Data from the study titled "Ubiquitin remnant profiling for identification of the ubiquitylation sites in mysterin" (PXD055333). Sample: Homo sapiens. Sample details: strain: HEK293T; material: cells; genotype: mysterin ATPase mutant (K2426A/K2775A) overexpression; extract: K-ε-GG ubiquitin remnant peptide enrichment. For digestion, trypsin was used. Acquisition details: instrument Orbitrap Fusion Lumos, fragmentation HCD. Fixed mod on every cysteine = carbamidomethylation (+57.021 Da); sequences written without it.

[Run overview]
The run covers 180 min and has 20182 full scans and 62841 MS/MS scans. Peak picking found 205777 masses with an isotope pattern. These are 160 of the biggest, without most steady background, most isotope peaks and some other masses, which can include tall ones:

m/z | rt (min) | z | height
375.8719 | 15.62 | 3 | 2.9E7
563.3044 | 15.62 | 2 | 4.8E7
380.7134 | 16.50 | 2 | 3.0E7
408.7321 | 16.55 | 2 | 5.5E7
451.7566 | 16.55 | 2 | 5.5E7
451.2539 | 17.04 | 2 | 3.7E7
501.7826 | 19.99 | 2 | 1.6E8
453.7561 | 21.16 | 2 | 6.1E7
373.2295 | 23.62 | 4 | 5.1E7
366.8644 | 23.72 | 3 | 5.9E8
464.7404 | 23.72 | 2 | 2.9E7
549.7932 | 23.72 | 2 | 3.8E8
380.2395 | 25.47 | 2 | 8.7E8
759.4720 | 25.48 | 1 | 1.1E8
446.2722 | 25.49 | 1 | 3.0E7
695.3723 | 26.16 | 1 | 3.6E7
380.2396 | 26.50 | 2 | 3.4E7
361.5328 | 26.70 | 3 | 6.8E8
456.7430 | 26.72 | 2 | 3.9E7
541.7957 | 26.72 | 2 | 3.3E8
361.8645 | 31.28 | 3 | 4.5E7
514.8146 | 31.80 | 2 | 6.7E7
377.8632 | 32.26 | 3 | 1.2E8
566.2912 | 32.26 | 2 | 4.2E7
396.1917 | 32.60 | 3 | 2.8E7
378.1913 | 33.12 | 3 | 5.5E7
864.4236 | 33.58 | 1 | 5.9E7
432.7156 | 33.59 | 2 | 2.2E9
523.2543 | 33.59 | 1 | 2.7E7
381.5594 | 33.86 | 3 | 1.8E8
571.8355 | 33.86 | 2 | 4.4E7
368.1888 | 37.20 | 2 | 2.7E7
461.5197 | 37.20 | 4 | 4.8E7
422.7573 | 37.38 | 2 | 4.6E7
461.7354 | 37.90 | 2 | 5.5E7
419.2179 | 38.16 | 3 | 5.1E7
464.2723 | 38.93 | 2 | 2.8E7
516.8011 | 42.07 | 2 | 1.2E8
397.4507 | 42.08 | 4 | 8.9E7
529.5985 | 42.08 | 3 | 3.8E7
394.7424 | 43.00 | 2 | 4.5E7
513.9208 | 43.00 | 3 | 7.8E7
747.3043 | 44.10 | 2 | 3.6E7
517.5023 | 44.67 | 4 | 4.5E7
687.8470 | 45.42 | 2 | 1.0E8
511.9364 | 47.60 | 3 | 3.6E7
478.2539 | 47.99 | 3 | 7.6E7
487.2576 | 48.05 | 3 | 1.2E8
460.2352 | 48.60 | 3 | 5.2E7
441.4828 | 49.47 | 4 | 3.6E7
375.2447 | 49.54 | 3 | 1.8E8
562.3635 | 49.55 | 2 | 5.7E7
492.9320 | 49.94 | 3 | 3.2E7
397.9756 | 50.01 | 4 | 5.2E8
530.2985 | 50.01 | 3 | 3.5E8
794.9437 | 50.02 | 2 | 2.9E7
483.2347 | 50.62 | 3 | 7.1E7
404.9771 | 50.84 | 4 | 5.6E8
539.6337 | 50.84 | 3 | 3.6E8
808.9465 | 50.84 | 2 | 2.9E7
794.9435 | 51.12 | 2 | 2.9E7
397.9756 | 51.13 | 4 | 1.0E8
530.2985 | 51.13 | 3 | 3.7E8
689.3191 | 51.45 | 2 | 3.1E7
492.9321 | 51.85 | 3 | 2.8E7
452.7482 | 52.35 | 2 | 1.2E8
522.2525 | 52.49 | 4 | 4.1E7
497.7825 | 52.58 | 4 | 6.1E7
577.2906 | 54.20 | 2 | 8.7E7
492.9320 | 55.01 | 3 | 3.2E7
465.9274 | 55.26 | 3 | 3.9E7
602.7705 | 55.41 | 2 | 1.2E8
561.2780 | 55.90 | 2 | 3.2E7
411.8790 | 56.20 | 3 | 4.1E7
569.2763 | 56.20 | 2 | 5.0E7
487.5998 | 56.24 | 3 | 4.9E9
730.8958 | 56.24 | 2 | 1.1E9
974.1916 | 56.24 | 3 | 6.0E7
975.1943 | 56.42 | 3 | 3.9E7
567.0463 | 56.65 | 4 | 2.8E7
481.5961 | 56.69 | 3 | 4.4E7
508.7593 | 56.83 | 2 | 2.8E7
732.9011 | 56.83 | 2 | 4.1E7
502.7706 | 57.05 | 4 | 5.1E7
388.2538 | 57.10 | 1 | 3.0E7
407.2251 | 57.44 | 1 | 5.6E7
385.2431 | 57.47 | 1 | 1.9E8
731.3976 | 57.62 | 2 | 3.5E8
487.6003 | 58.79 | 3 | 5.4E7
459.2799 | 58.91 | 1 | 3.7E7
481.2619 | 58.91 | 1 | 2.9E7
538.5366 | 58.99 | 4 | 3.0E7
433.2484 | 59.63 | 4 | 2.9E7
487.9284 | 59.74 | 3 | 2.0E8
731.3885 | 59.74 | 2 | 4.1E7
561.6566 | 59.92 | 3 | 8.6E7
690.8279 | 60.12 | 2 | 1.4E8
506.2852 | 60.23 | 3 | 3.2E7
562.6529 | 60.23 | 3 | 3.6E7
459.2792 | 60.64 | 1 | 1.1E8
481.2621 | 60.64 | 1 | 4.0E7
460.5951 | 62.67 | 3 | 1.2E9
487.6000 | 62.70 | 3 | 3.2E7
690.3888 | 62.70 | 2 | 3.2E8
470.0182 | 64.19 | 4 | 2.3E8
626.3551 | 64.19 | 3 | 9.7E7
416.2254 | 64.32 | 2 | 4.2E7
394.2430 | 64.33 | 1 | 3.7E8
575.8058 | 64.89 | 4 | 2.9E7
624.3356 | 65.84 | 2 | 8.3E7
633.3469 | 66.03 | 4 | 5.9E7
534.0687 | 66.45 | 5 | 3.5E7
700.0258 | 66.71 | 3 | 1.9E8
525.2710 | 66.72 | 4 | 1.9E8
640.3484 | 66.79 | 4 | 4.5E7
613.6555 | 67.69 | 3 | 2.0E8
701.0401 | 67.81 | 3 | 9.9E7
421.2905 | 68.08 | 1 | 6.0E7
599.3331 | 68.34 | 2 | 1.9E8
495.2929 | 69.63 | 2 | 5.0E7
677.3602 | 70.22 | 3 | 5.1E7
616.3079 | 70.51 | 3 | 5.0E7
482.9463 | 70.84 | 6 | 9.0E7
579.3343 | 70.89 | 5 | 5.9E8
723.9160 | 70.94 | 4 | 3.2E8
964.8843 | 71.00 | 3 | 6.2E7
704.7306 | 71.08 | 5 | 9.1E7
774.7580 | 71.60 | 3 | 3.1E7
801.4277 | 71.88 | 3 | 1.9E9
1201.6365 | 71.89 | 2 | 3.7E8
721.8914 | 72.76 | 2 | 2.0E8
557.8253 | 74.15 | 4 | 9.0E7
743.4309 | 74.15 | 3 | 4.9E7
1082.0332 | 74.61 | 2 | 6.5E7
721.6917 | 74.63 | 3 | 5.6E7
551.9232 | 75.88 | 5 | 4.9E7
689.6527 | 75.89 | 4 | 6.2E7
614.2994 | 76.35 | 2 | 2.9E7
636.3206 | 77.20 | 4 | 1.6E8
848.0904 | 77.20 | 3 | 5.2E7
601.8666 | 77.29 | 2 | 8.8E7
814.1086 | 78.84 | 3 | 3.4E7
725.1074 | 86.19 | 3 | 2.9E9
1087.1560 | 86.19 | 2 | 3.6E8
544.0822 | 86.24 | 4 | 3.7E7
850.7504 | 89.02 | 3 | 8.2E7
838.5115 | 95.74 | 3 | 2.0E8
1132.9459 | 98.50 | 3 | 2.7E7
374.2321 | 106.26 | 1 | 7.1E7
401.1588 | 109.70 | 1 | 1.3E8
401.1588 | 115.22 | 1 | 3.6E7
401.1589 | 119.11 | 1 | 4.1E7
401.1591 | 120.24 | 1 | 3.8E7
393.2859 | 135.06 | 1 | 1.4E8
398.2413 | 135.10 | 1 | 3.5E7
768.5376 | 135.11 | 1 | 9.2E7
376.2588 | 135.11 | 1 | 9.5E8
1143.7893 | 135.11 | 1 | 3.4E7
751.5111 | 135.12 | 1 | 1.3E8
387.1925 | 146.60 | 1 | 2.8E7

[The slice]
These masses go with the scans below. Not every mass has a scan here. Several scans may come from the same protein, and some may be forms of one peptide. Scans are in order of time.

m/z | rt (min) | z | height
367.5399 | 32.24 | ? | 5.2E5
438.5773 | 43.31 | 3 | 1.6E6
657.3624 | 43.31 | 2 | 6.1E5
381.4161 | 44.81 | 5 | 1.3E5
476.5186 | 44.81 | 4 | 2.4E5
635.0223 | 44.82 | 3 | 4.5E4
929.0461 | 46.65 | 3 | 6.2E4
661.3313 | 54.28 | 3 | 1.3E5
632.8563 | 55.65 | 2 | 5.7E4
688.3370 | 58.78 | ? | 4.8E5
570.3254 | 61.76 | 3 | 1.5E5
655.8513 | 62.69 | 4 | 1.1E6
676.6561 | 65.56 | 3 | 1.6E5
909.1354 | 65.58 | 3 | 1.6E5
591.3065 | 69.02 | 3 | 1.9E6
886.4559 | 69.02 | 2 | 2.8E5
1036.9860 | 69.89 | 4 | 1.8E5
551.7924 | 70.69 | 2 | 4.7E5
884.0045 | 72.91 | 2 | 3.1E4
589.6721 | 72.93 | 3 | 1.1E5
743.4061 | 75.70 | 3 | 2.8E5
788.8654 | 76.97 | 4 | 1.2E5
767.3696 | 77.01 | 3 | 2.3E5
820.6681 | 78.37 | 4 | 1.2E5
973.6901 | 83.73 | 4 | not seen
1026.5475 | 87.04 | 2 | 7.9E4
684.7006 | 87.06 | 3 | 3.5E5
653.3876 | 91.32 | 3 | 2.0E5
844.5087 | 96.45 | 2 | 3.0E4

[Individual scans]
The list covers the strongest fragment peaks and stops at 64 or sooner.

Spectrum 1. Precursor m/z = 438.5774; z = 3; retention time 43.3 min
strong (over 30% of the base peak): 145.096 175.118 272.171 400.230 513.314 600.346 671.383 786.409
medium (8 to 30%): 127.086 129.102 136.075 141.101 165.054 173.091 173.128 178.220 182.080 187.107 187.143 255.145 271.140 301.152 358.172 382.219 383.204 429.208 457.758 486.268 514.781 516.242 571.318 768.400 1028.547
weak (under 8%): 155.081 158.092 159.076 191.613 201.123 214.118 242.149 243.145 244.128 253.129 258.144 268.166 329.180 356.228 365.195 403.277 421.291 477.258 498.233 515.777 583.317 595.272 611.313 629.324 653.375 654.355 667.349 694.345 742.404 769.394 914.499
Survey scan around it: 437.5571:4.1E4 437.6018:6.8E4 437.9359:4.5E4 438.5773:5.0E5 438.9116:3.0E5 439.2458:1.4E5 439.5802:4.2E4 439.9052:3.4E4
Best match: ATIK[GG]DASLQPR, probability 99%
From: E3 ubiquitin-protein ligase RNF114 (RNF114, Q9Y508)
Labelled peaks: a2 = 145.096; b2-18 = 155.081; y1-17 = 158.092; internal AS = 159.076; b2 = 173.091; internal SL-28 = 173.128; y1 = 175.118; internal SL = 201.123; internal LQ = 242.149; y2-17 = 255.145; b3-18 = 268.166; y2 = 272.171; internal SLQ = 329.180; internal IK[GG] = 356.228; internal K[GG]D = 358.172; y3-18 = 382.219; y3-17 = 383.204; y3 = 400.230; internal K[GG]DA = 429.208; y4 = 513.314; y8(2+) = 514.781; internal K[GG]DAS = 516.242; y9(2+) = 571.318; y5-17 = 583.317; y5 = 600.346; y6-18 = 653.375; y6-17 = 654.355; y6 = 671.383; y7-18 = 768.400; y7 = 786.409; b8 = 914.499; y8 = 1028.547

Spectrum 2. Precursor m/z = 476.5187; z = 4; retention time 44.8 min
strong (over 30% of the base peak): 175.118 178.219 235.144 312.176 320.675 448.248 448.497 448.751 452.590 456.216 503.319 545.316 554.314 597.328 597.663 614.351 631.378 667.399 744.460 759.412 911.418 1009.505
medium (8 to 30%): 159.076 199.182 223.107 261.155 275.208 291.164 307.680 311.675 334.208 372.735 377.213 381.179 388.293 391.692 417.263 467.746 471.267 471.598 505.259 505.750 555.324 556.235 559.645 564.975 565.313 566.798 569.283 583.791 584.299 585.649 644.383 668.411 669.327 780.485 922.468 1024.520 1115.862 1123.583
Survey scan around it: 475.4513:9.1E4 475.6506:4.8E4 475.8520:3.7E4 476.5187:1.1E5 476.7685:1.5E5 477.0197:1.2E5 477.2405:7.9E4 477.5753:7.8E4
Best match: IPQDRPTSEVLLK[GG]HR, probability 99%
From: Serine/threonine-protein kinase TAO2 (TAOK2, Q9UL54)
Labelled peaks: y1 = 175.118; y2 = 312.176; y4(2+) = 334.208; y14(4+) = 448.248; y14(4+)+i = 448.497; y14(4+)+2i = 448.751; y3 = 554.314; y13(3+) = 564.975; y13(3+)+i = 565.313; y14(3+) = 597.328; y14(3+)+i = 597.663; y4 = 667.399; y5 = 780.485; b9 = 1024.520; b10 = 1123.583

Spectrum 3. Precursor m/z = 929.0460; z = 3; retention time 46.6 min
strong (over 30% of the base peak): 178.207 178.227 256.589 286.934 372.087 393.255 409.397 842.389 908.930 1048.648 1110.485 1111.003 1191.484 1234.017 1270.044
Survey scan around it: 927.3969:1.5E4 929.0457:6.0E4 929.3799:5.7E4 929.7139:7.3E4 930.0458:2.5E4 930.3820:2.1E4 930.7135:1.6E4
Best match: CSASCCEDSQASMK[GG]QVHQCIER, probability 60% / anything else, probability 40%
From: Protein FAM136A (FAM136A, Q96C01), if the peptide is right
Labelled peaks: y6 = 842.389; y17(2+) = 1110.485; y19(2+) = 1234.017

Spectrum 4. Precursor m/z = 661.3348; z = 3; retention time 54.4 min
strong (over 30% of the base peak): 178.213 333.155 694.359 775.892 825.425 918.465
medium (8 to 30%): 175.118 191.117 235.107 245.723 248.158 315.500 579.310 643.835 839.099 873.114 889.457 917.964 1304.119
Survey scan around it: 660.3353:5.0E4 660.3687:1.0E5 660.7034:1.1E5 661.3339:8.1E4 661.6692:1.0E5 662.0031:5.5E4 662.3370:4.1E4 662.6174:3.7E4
Best match: FGQVYTEAK[GG]RPPGFDR, probability 99%
From: Dolichyl-diphosphooligosaccharide--protein glycosyltransferase subunit STT3A (STT3A, P46977)
Labelled peaks: y1 = 175.118; b3 = 333.155; y9(2+) = 579.310; y10(2+) = 643.835; y11(2+) = 694.359; y12(2+) = 775.892; y13(2+) = 825.425; y14(2+) = 889.457; y15(2+) = 917.964; y15(2+)+i = 918.465

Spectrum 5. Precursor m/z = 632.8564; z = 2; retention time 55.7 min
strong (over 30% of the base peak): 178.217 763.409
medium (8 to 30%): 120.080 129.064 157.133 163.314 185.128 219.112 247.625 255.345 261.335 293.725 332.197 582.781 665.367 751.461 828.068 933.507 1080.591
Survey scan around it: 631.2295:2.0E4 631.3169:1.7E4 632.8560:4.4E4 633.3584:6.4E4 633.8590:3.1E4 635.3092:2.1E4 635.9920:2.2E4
Best match: ALFAVPK[GG]NYK, probability 75% / ALFAVPKNYK[GG], probability 15%
Same sequence; the site is what is uncertain.
From: Cleavage and polyadenylation specificity factor subunit 5 (NUDT21, O43809)
Labelled peaks, assuming the first: imm. F = 120.080; a2 = 157.133; b2 = 185.128; internal FA = 219.112; b3 = 332.197; y5 = 763.409; y7 = 933.507; y8 = 1080.591

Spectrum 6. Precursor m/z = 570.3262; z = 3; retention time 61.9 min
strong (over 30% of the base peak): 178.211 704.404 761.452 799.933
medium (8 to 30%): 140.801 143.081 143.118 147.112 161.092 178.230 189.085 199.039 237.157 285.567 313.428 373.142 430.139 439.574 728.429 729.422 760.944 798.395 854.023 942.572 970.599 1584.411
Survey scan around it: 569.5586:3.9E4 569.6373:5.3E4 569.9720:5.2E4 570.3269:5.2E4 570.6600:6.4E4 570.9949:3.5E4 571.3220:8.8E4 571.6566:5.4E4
Best match: STIGAYFLKPK[GG]ELK, probability 85% / anything else, probability 15%
From: WD repeat-containing protein 36 (WDR36, Q8NI36)
Labelled peaks: y1 = 147.112; a2 = 161.092; b2 = 189.085; y11(2+) = 704.404; y5 = 728.429; y12(2+) = 760.944; y12(2+)+i = 761.452

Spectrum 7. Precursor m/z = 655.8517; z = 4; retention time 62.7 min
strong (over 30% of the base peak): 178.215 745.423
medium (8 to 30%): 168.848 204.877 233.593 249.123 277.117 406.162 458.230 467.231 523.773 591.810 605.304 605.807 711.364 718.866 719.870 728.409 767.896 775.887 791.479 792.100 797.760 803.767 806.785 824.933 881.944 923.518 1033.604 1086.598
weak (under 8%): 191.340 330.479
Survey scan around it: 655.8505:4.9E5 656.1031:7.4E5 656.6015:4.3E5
Best match: [Acetyl]-AVPETRPNHTIYINNLNEK[GG]IK, probability 80% / [Acetyl]-AVPETRPNHTIYINNLNEKIK[GG], probability 10%
Same sequence; the site is what is uncertain.
From: U1 small nuclear ribonucleoprotein A (SNRPA, P09012)
Labelled peaks, assuming the first: b12(2+) = 711.364; y5 = 745.423; b13(2+) = 767.896; b14(2+) = 824.933; b15(2+) = 881.944; y8 = 1086.598

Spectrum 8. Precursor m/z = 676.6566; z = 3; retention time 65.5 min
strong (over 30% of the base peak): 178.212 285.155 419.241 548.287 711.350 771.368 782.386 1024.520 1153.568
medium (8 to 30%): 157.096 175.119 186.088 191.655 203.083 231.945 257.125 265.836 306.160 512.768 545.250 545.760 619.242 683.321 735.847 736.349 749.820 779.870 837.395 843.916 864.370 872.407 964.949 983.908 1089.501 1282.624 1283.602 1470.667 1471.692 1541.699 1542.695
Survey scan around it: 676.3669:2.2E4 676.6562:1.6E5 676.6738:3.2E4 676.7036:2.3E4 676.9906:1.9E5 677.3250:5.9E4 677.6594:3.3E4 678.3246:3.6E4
Best match: VGQAMASTEEK[GG]AYEIMR, probability 99%
From: Dolichyl-diphosphooligosaccharide--protein glycosyltransferase subunit STT3A (STT3A, P46977)
Labelled peaks: b2 = 157.096; y1 = 175.119; internal GQ = 186.088; internal AM = 203.083; internal GQA = 257.125; b3 = 285.155; y2 = 306.160; y3 = 419.241; y7(2+) = 512.768; y4 = 548.287; y10-18(2+) = 683.321; y5 = 711.350; y11(2+) = 735.847; y11(2+)+i = 736.349; y12(2+) = 771.368; y6 = 782.386; y14(2+) = 872.407; y16(2+) = 964.949; y7 = 1024.520; y8 = 1153.568; y9 = 1282.624; y11 = 1470.667

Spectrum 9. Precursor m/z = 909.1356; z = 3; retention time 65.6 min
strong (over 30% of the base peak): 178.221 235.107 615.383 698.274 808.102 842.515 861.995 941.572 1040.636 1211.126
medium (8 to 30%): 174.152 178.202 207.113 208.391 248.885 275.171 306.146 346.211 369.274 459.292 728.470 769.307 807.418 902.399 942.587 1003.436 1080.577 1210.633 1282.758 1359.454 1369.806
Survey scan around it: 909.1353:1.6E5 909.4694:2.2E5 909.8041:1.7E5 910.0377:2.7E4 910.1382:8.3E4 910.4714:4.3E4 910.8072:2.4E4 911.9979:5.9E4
Best match: YAAPEQNNDPQQSK[GG]VVNLGVLAQK, probability 99%
From: WD repeat-containing protein 36 (WDR36, Q8NI36)
Labelled peaks: a2 = 207.113; b2 = 235.107; y2 = 275.171; b3 = 306.146; y3 = 346.211; y4 = 459.292; y6 = 615.383; internal PEQNND = 698.274; y7 = 728.470; y21(3+) = 807.418; y8 = 842.515; y15(2+) = 861.995; y9 = 941.572; y10 = 1040.636; y21(2+) = 1210.633; y12 = 1369.806

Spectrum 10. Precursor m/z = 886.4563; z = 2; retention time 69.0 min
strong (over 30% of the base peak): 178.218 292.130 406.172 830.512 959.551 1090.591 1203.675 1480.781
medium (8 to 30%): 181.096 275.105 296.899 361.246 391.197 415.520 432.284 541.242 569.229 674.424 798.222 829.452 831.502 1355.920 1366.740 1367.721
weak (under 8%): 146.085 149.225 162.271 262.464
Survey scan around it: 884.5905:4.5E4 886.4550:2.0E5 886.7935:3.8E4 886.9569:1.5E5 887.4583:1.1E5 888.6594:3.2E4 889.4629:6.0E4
Best match: YQNYIMEGVK[GG]ATIK, probability 99%
From: E3 ubiquitin-protein ligase RNF114 (RNF114, Q9Y508)
Labelled peaks: b2-17 = 275.105; b2 = 292.130; y3 = 361.246; internal NYI = 391.197; b3 = 406.172; y4 = 432.284; a4 = 541.242; b4 = 569.229; y5 = 674.424; y7 = 830.512; y8 = 959.551; y9 = 1090.591; y10 = 1203.675; y11 = 1366.740; y12 = 1480.781

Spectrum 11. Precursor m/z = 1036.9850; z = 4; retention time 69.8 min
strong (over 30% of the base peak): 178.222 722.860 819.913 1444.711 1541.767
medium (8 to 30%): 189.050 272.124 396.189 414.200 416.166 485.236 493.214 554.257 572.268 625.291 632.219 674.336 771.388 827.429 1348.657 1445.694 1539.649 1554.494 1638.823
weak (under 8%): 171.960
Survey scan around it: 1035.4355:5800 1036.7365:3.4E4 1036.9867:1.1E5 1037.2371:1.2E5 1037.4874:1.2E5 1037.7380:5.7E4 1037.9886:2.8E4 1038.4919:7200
Best match: no reliable match

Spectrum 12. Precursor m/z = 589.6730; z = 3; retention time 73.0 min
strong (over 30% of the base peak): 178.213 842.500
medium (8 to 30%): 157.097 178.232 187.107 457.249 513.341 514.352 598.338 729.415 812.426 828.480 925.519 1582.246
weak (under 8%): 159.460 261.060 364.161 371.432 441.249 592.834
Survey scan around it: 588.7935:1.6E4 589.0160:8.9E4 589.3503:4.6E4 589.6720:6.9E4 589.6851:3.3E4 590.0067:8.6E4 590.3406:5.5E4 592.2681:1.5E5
Best match: DVK[GG]AGNILLSEPGLVK, probability 90%
From: Serine/threonine-protein kinase TAO2 (TAOK2, Q9UL54)
Labelled peaks: a2 = 187.107; b3 = 457.249; y5 = 513.341; y7 = 729.415; b7 = 812.426; y8 = 842.500; b8 = 925.519

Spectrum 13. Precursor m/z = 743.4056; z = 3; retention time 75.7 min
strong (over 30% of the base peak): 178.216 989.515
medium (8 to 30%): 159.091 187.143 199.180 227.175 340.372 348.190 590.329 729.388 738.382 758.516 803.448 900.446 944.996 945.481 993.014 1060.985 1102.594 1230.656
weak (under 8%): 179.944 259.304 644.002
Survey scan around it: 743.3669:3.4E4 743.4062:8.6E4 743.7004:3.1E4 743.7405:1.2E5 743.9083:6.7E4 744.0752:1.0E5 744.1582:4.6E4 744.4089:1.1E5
Best match: ILLGSEQGSLQLWNVK[GG]SNK, probability 90%
From: WD repeat-containing protein 36 (WDR36, Q8NI36)
Labelled peaks: imm. W = 159.091; a2 = 199.180; b2 = 227.175; y3 = 348.190; y4 = 590.329; y6 = 803.448; y16(2+) = 944.996; y7 = 989.515; y17-17(2+) = 993.014; y8 = 1102.594; y9 = 1230.656

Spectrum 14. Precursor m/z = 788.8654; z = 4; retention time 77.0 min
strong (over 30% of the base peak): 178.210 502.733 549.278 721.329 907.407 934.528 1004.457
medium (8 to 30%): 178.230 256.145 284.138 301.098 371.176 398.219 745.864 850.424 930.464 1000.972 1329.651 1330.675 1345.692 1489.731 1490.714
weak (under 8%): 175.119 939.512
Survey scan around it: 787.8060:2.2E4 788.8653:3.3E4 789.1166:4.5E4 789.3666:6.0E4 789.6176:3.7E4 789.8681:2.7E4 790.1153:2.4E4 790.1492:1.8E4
Best match: LFHSTDTK[GG]SVVCPICASMPWGDPNYR, probability 90%
From: E3 ubiquitin-protein ligase RNF114 (RNF114, Q9Y508)
Labelled peaks: y1 = 175.119; internal PW-28 = 256.145; internal PW = 284.138; internal CPI = 371.176; b3 = 398.219; y8(2+) = 502.733; y4 = 549.278; y6 = 721.329; b14(2+) = 850.424; y7 = 907.407; b17-17(2+) = 1000.972; y8 = 1004.457

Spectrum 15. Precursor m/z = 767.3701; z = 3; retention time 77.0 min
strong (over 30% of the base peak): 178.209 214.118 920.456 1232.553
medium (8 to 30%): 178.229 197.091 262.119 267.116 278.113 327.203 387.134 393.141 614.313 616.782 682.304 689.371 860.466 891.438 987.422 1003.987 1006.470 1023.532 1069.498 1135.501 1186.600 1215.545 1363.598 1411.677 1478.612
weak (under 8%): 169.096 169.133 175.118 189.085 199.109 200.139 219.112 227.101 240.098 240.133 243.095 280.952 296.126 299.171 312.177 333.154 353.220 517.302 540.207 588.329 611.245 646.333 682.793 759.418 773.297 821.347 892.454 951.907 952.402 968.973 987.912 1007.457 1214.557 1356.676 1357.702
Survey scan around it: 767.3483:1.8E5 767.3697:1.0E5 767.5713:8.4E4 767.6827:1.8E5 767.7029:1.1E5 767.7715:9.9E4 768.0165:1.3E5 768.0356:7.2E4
Best match: [Acetyl]-AEQSDEAVK[GG]YYTLEEIQK, probability 90%
From: Cytochrome b5 (CYB5A, P00167)
Labelled peaks: b2 = 243.095; y4 = 517.302; y5 = 646.333; y6 = 759.418; b7 = 773.297; y7 = 860.466; y8 = 1023.532; y9 = 1186.600; y10-17 = 1411.677

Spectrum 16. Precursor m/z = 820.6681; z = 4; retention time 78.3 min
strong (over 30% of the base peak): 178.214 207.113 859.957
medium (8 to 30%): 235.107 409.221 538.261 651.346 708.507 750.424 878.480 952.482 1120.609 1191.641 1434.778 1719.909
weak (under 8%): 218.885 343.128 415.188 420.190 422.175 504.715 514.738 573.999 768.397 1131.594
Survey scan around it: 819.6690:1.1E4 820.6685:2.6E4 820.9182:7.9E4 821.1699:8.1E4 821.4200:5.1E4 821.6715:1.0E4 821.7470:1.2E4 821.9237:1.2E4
Best match: SFASQQQKPEDTTIPSTELAK[GG]QVIEYAR, probability 90%
From: 26S proteasome non-ATPase regulatory subunit 8 (PSMD8, P48556)
Labelled peaks: a2 = 207.113; b2 = 235.107; y3 = 409.221; y4 = 538.261; y5 = 651.346; y6 = 750.424; y14(2+) = 859.957; y7 = 878.480; y8 = 1120.609; y9 = 1191.641

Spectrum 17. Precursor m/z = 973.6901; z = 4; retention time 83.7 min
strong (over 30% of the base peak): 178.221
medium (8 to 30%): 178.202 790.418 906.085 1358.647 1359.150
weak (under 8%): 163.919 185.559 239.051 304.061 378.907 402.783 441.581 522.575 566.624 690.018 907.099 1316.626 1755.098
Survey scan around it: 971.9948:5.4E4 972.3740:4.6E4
Best match: QYDAYGSAGFDPGASGSQHSYWK[GG]GGPTVDPEELFR selected as M+1, probability 60% / anything else, probability 40%
From: DnaJ homolog subfamily A member 3, mitochondrial (DNAJA3, Q96EY1), if the peptide is right
Labelled peaks: y6 = 790.418; y24(3+) = 906.085; y12 = 1316.626; y24(2+) = 1358.647; y24(2+)+i = 1359.150

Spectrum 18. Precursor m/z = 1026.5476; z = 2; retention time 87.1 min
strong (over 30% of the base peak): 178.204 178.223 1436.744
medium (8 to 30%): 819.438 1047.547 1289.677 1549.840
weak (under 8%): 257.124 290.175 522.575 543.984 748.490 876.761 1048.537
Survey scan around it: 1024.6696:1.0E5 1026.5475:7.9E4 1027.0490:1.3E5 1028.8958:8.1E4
Best match: GQAFVIFK[GG]EVSSATNALR, probability 90%
From: U1 small nuclear ribonucleoprotein A (SNRPA, P09012)
Labelled peaks: b3 = 257.124; y8 = 819.438; y10 = 1047.547; y11 = 1289.677; y12 = 1436.744; y13 = 1549.840

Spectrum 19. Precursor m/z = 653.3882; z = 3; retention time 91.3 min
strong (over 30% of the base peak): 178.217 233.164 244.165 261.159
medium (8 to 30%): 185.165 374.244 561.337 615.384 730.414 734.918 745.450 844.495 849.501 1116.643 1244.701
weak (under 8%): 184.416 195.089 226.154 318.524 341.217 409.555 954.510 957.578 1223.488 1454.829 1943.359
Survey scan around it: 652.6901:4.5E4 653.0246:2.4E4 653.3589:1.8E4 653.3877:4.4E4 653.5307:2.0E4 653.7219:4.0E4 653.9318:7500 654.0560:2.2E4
Best match: LFLVQLQEK[GG]ALFAVPK, probability 90%
From: Cleavage and polyadenylation specificity factor subunit 5 (NUDT21, O43809)
Labelled peaks: y2-18 = 226.154; a2 = 233.164; y2 = 244.165; b2 = 261.159; internal LVQ = 341.217; b3 = 374.244; y5 = 561.337; y12-17(2+) = 734.918; y14(2+) = 849.501; y9 = 1116.643; y10 = 1244.701

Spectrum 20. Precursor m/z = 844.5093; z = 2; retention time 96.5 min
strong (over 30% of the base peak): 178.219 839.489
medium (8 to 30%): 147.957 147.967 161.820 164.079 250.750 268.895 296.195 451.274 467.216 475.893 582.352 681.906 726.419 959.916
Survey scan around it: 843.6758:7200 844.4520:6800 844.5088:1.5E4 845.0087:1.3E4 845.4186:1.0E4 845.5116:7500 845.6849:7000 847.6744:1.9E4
Best match: LQKIGEGSFGKAILVK, probability 25% / anything else, probability 75%
From: Serine/threonine-protein kinase Nek1 (NEK1, Q96PY6), if the peptide is right
Labelled peaks: b7 = 726.419

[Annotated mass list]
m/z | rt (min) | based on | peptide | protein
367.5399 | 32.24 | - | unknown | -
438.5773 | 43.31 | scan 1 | ATIK[GG]DASLQPR | RNF114
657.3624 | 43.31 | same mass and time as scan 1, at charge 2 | ATIK[GG]DASLQPR | RNF114
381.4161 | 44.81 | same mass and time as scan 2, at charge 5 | IPQDRPTSEVLLK[GG]HR | TAOK2
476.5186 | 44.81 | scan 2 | IPQDRPTSEVLLK[GG]HR | TAOK2
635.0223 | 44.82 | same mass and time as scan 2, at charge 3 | IPQDRPTSEVLLK[GG]HR | TAOK2
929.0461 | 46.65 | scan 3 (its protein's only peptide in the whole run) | CSASCCEDSQASMK[GG]QVHQCIER (uncertain) | FAM136A, if the peptide is right (rests on one peptide)
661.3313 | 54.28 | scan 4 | FGQVYTEAK[GG]RPPGFDR | STT3A
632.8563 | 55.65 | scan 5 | ALFAVPK[GG]NYK (site uncertain) | NUDT21
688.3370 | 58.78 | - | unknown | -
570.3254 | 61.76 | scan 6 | STIGAYFLKPK[GG]ELK | WDR36
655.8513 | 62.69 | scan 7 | [Acetyl]-AVPETRPNHTIYINNLNEK[GG]IK (site uncertain) | SNRPA
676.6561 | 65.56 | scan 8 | VGQAMASTEEK[GG]AYEIMR | STT3A
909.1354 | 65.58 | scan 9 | YAAPEQNNDPQQSK[GG]VVNLGVLAQK | WDR36
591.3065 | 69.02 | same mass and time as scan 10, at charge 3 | YQNYIMEGVK[GG]ATIK | RNF114
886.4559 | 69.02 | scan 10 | YQNYIMEGVK[GG]ATIK | RNF114
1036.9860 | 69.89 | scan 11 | unknown | -
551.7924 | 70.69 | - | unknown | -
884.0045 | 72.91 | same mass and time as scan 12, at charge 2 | DVK[GG]AGNILLSEPGLVK | TAOK2
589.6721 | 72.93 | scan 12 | DVK[GG]AGNILLSEPGLVK | TAOK2
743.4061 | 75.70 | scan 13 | ILLGSEQGSLQLWNVK[GG]SNK | WDR36
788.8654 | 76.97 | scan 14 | LFHSTDTK[GG]SVVCPICASMPWGDPNYR | RNF114
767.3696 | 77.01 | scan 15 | [Acetyl]-AEQSDEAVK[GG]YYTLEEIQK | CYB5A
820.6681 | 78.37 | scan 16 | SFASQQQKPEDTTIPSTELAK[GG]QVIEYAR | PSMD8
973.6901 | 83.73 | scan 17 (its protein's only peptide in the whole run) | QYDAYGSAGFDPGASGSQHSYWK[GG]GGPTVDPEELFR selected as M+1 (uncertain) | DNAJA3, if the peptide is right (rests on one peptide)
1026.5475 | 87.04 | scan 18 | GQAFVIFK[GG]EVSSATNALR | SNRPA
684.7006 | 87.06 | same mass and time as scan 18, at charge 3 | GQAFVIFK[GG]EVSSATNALR | SNRPA
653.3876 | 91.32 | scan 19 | LFLVQLQEK[GG]ALFAVPK | NUDT21
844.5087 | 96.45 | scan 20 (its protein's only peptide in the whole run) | LQKIGEGSFGKAILVK (only a guess) | NEK1, if the peptide is right (rests on one peptide)

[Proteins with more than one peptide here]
- Scans 1, 10 and 14: 3 peptides of E3 ubiquitin-protein ligase RNF114 (RNF114, Q9Y508). These scans cover residues 113-133 and 162-187 of its 228 residues.
- Scans 2 and 12: 2 peptides of Serine/threonine-protein kinase TAO2 (TAOK2, Q9UL54). These scans cover residues 151-166 and 265-279 of its 1235 residues.
- Scans 4 and 8: 2 peptides of Dolichyl-diphosphooligosaccharide--protein glycosyltransferase subunit STT3A (STT3A, P46977). These scans cover residues 555-571 and 647-662 of its 705 residues.
- Scans 5 and 19: 2 peptides of Cleavage and polyadenylation specificity factor subunit 5 (NUDT21, O43809). These scans cover residues 174-192 of its 227 residues.
- Scans 6, 9 and 13: 3 peptides of WD repeat-containing protein 36 (WDR36, Q8NI36). These scans cover residues 164-182, 422-435 and 745-768 of its 895 residues.
- Scans 7 and 18: 2 peptides of U1 small nuclear ribonucleoprotein A (SNRPA, P09012). These scans cover residues 2-22 and 53-70 of its 282 residues.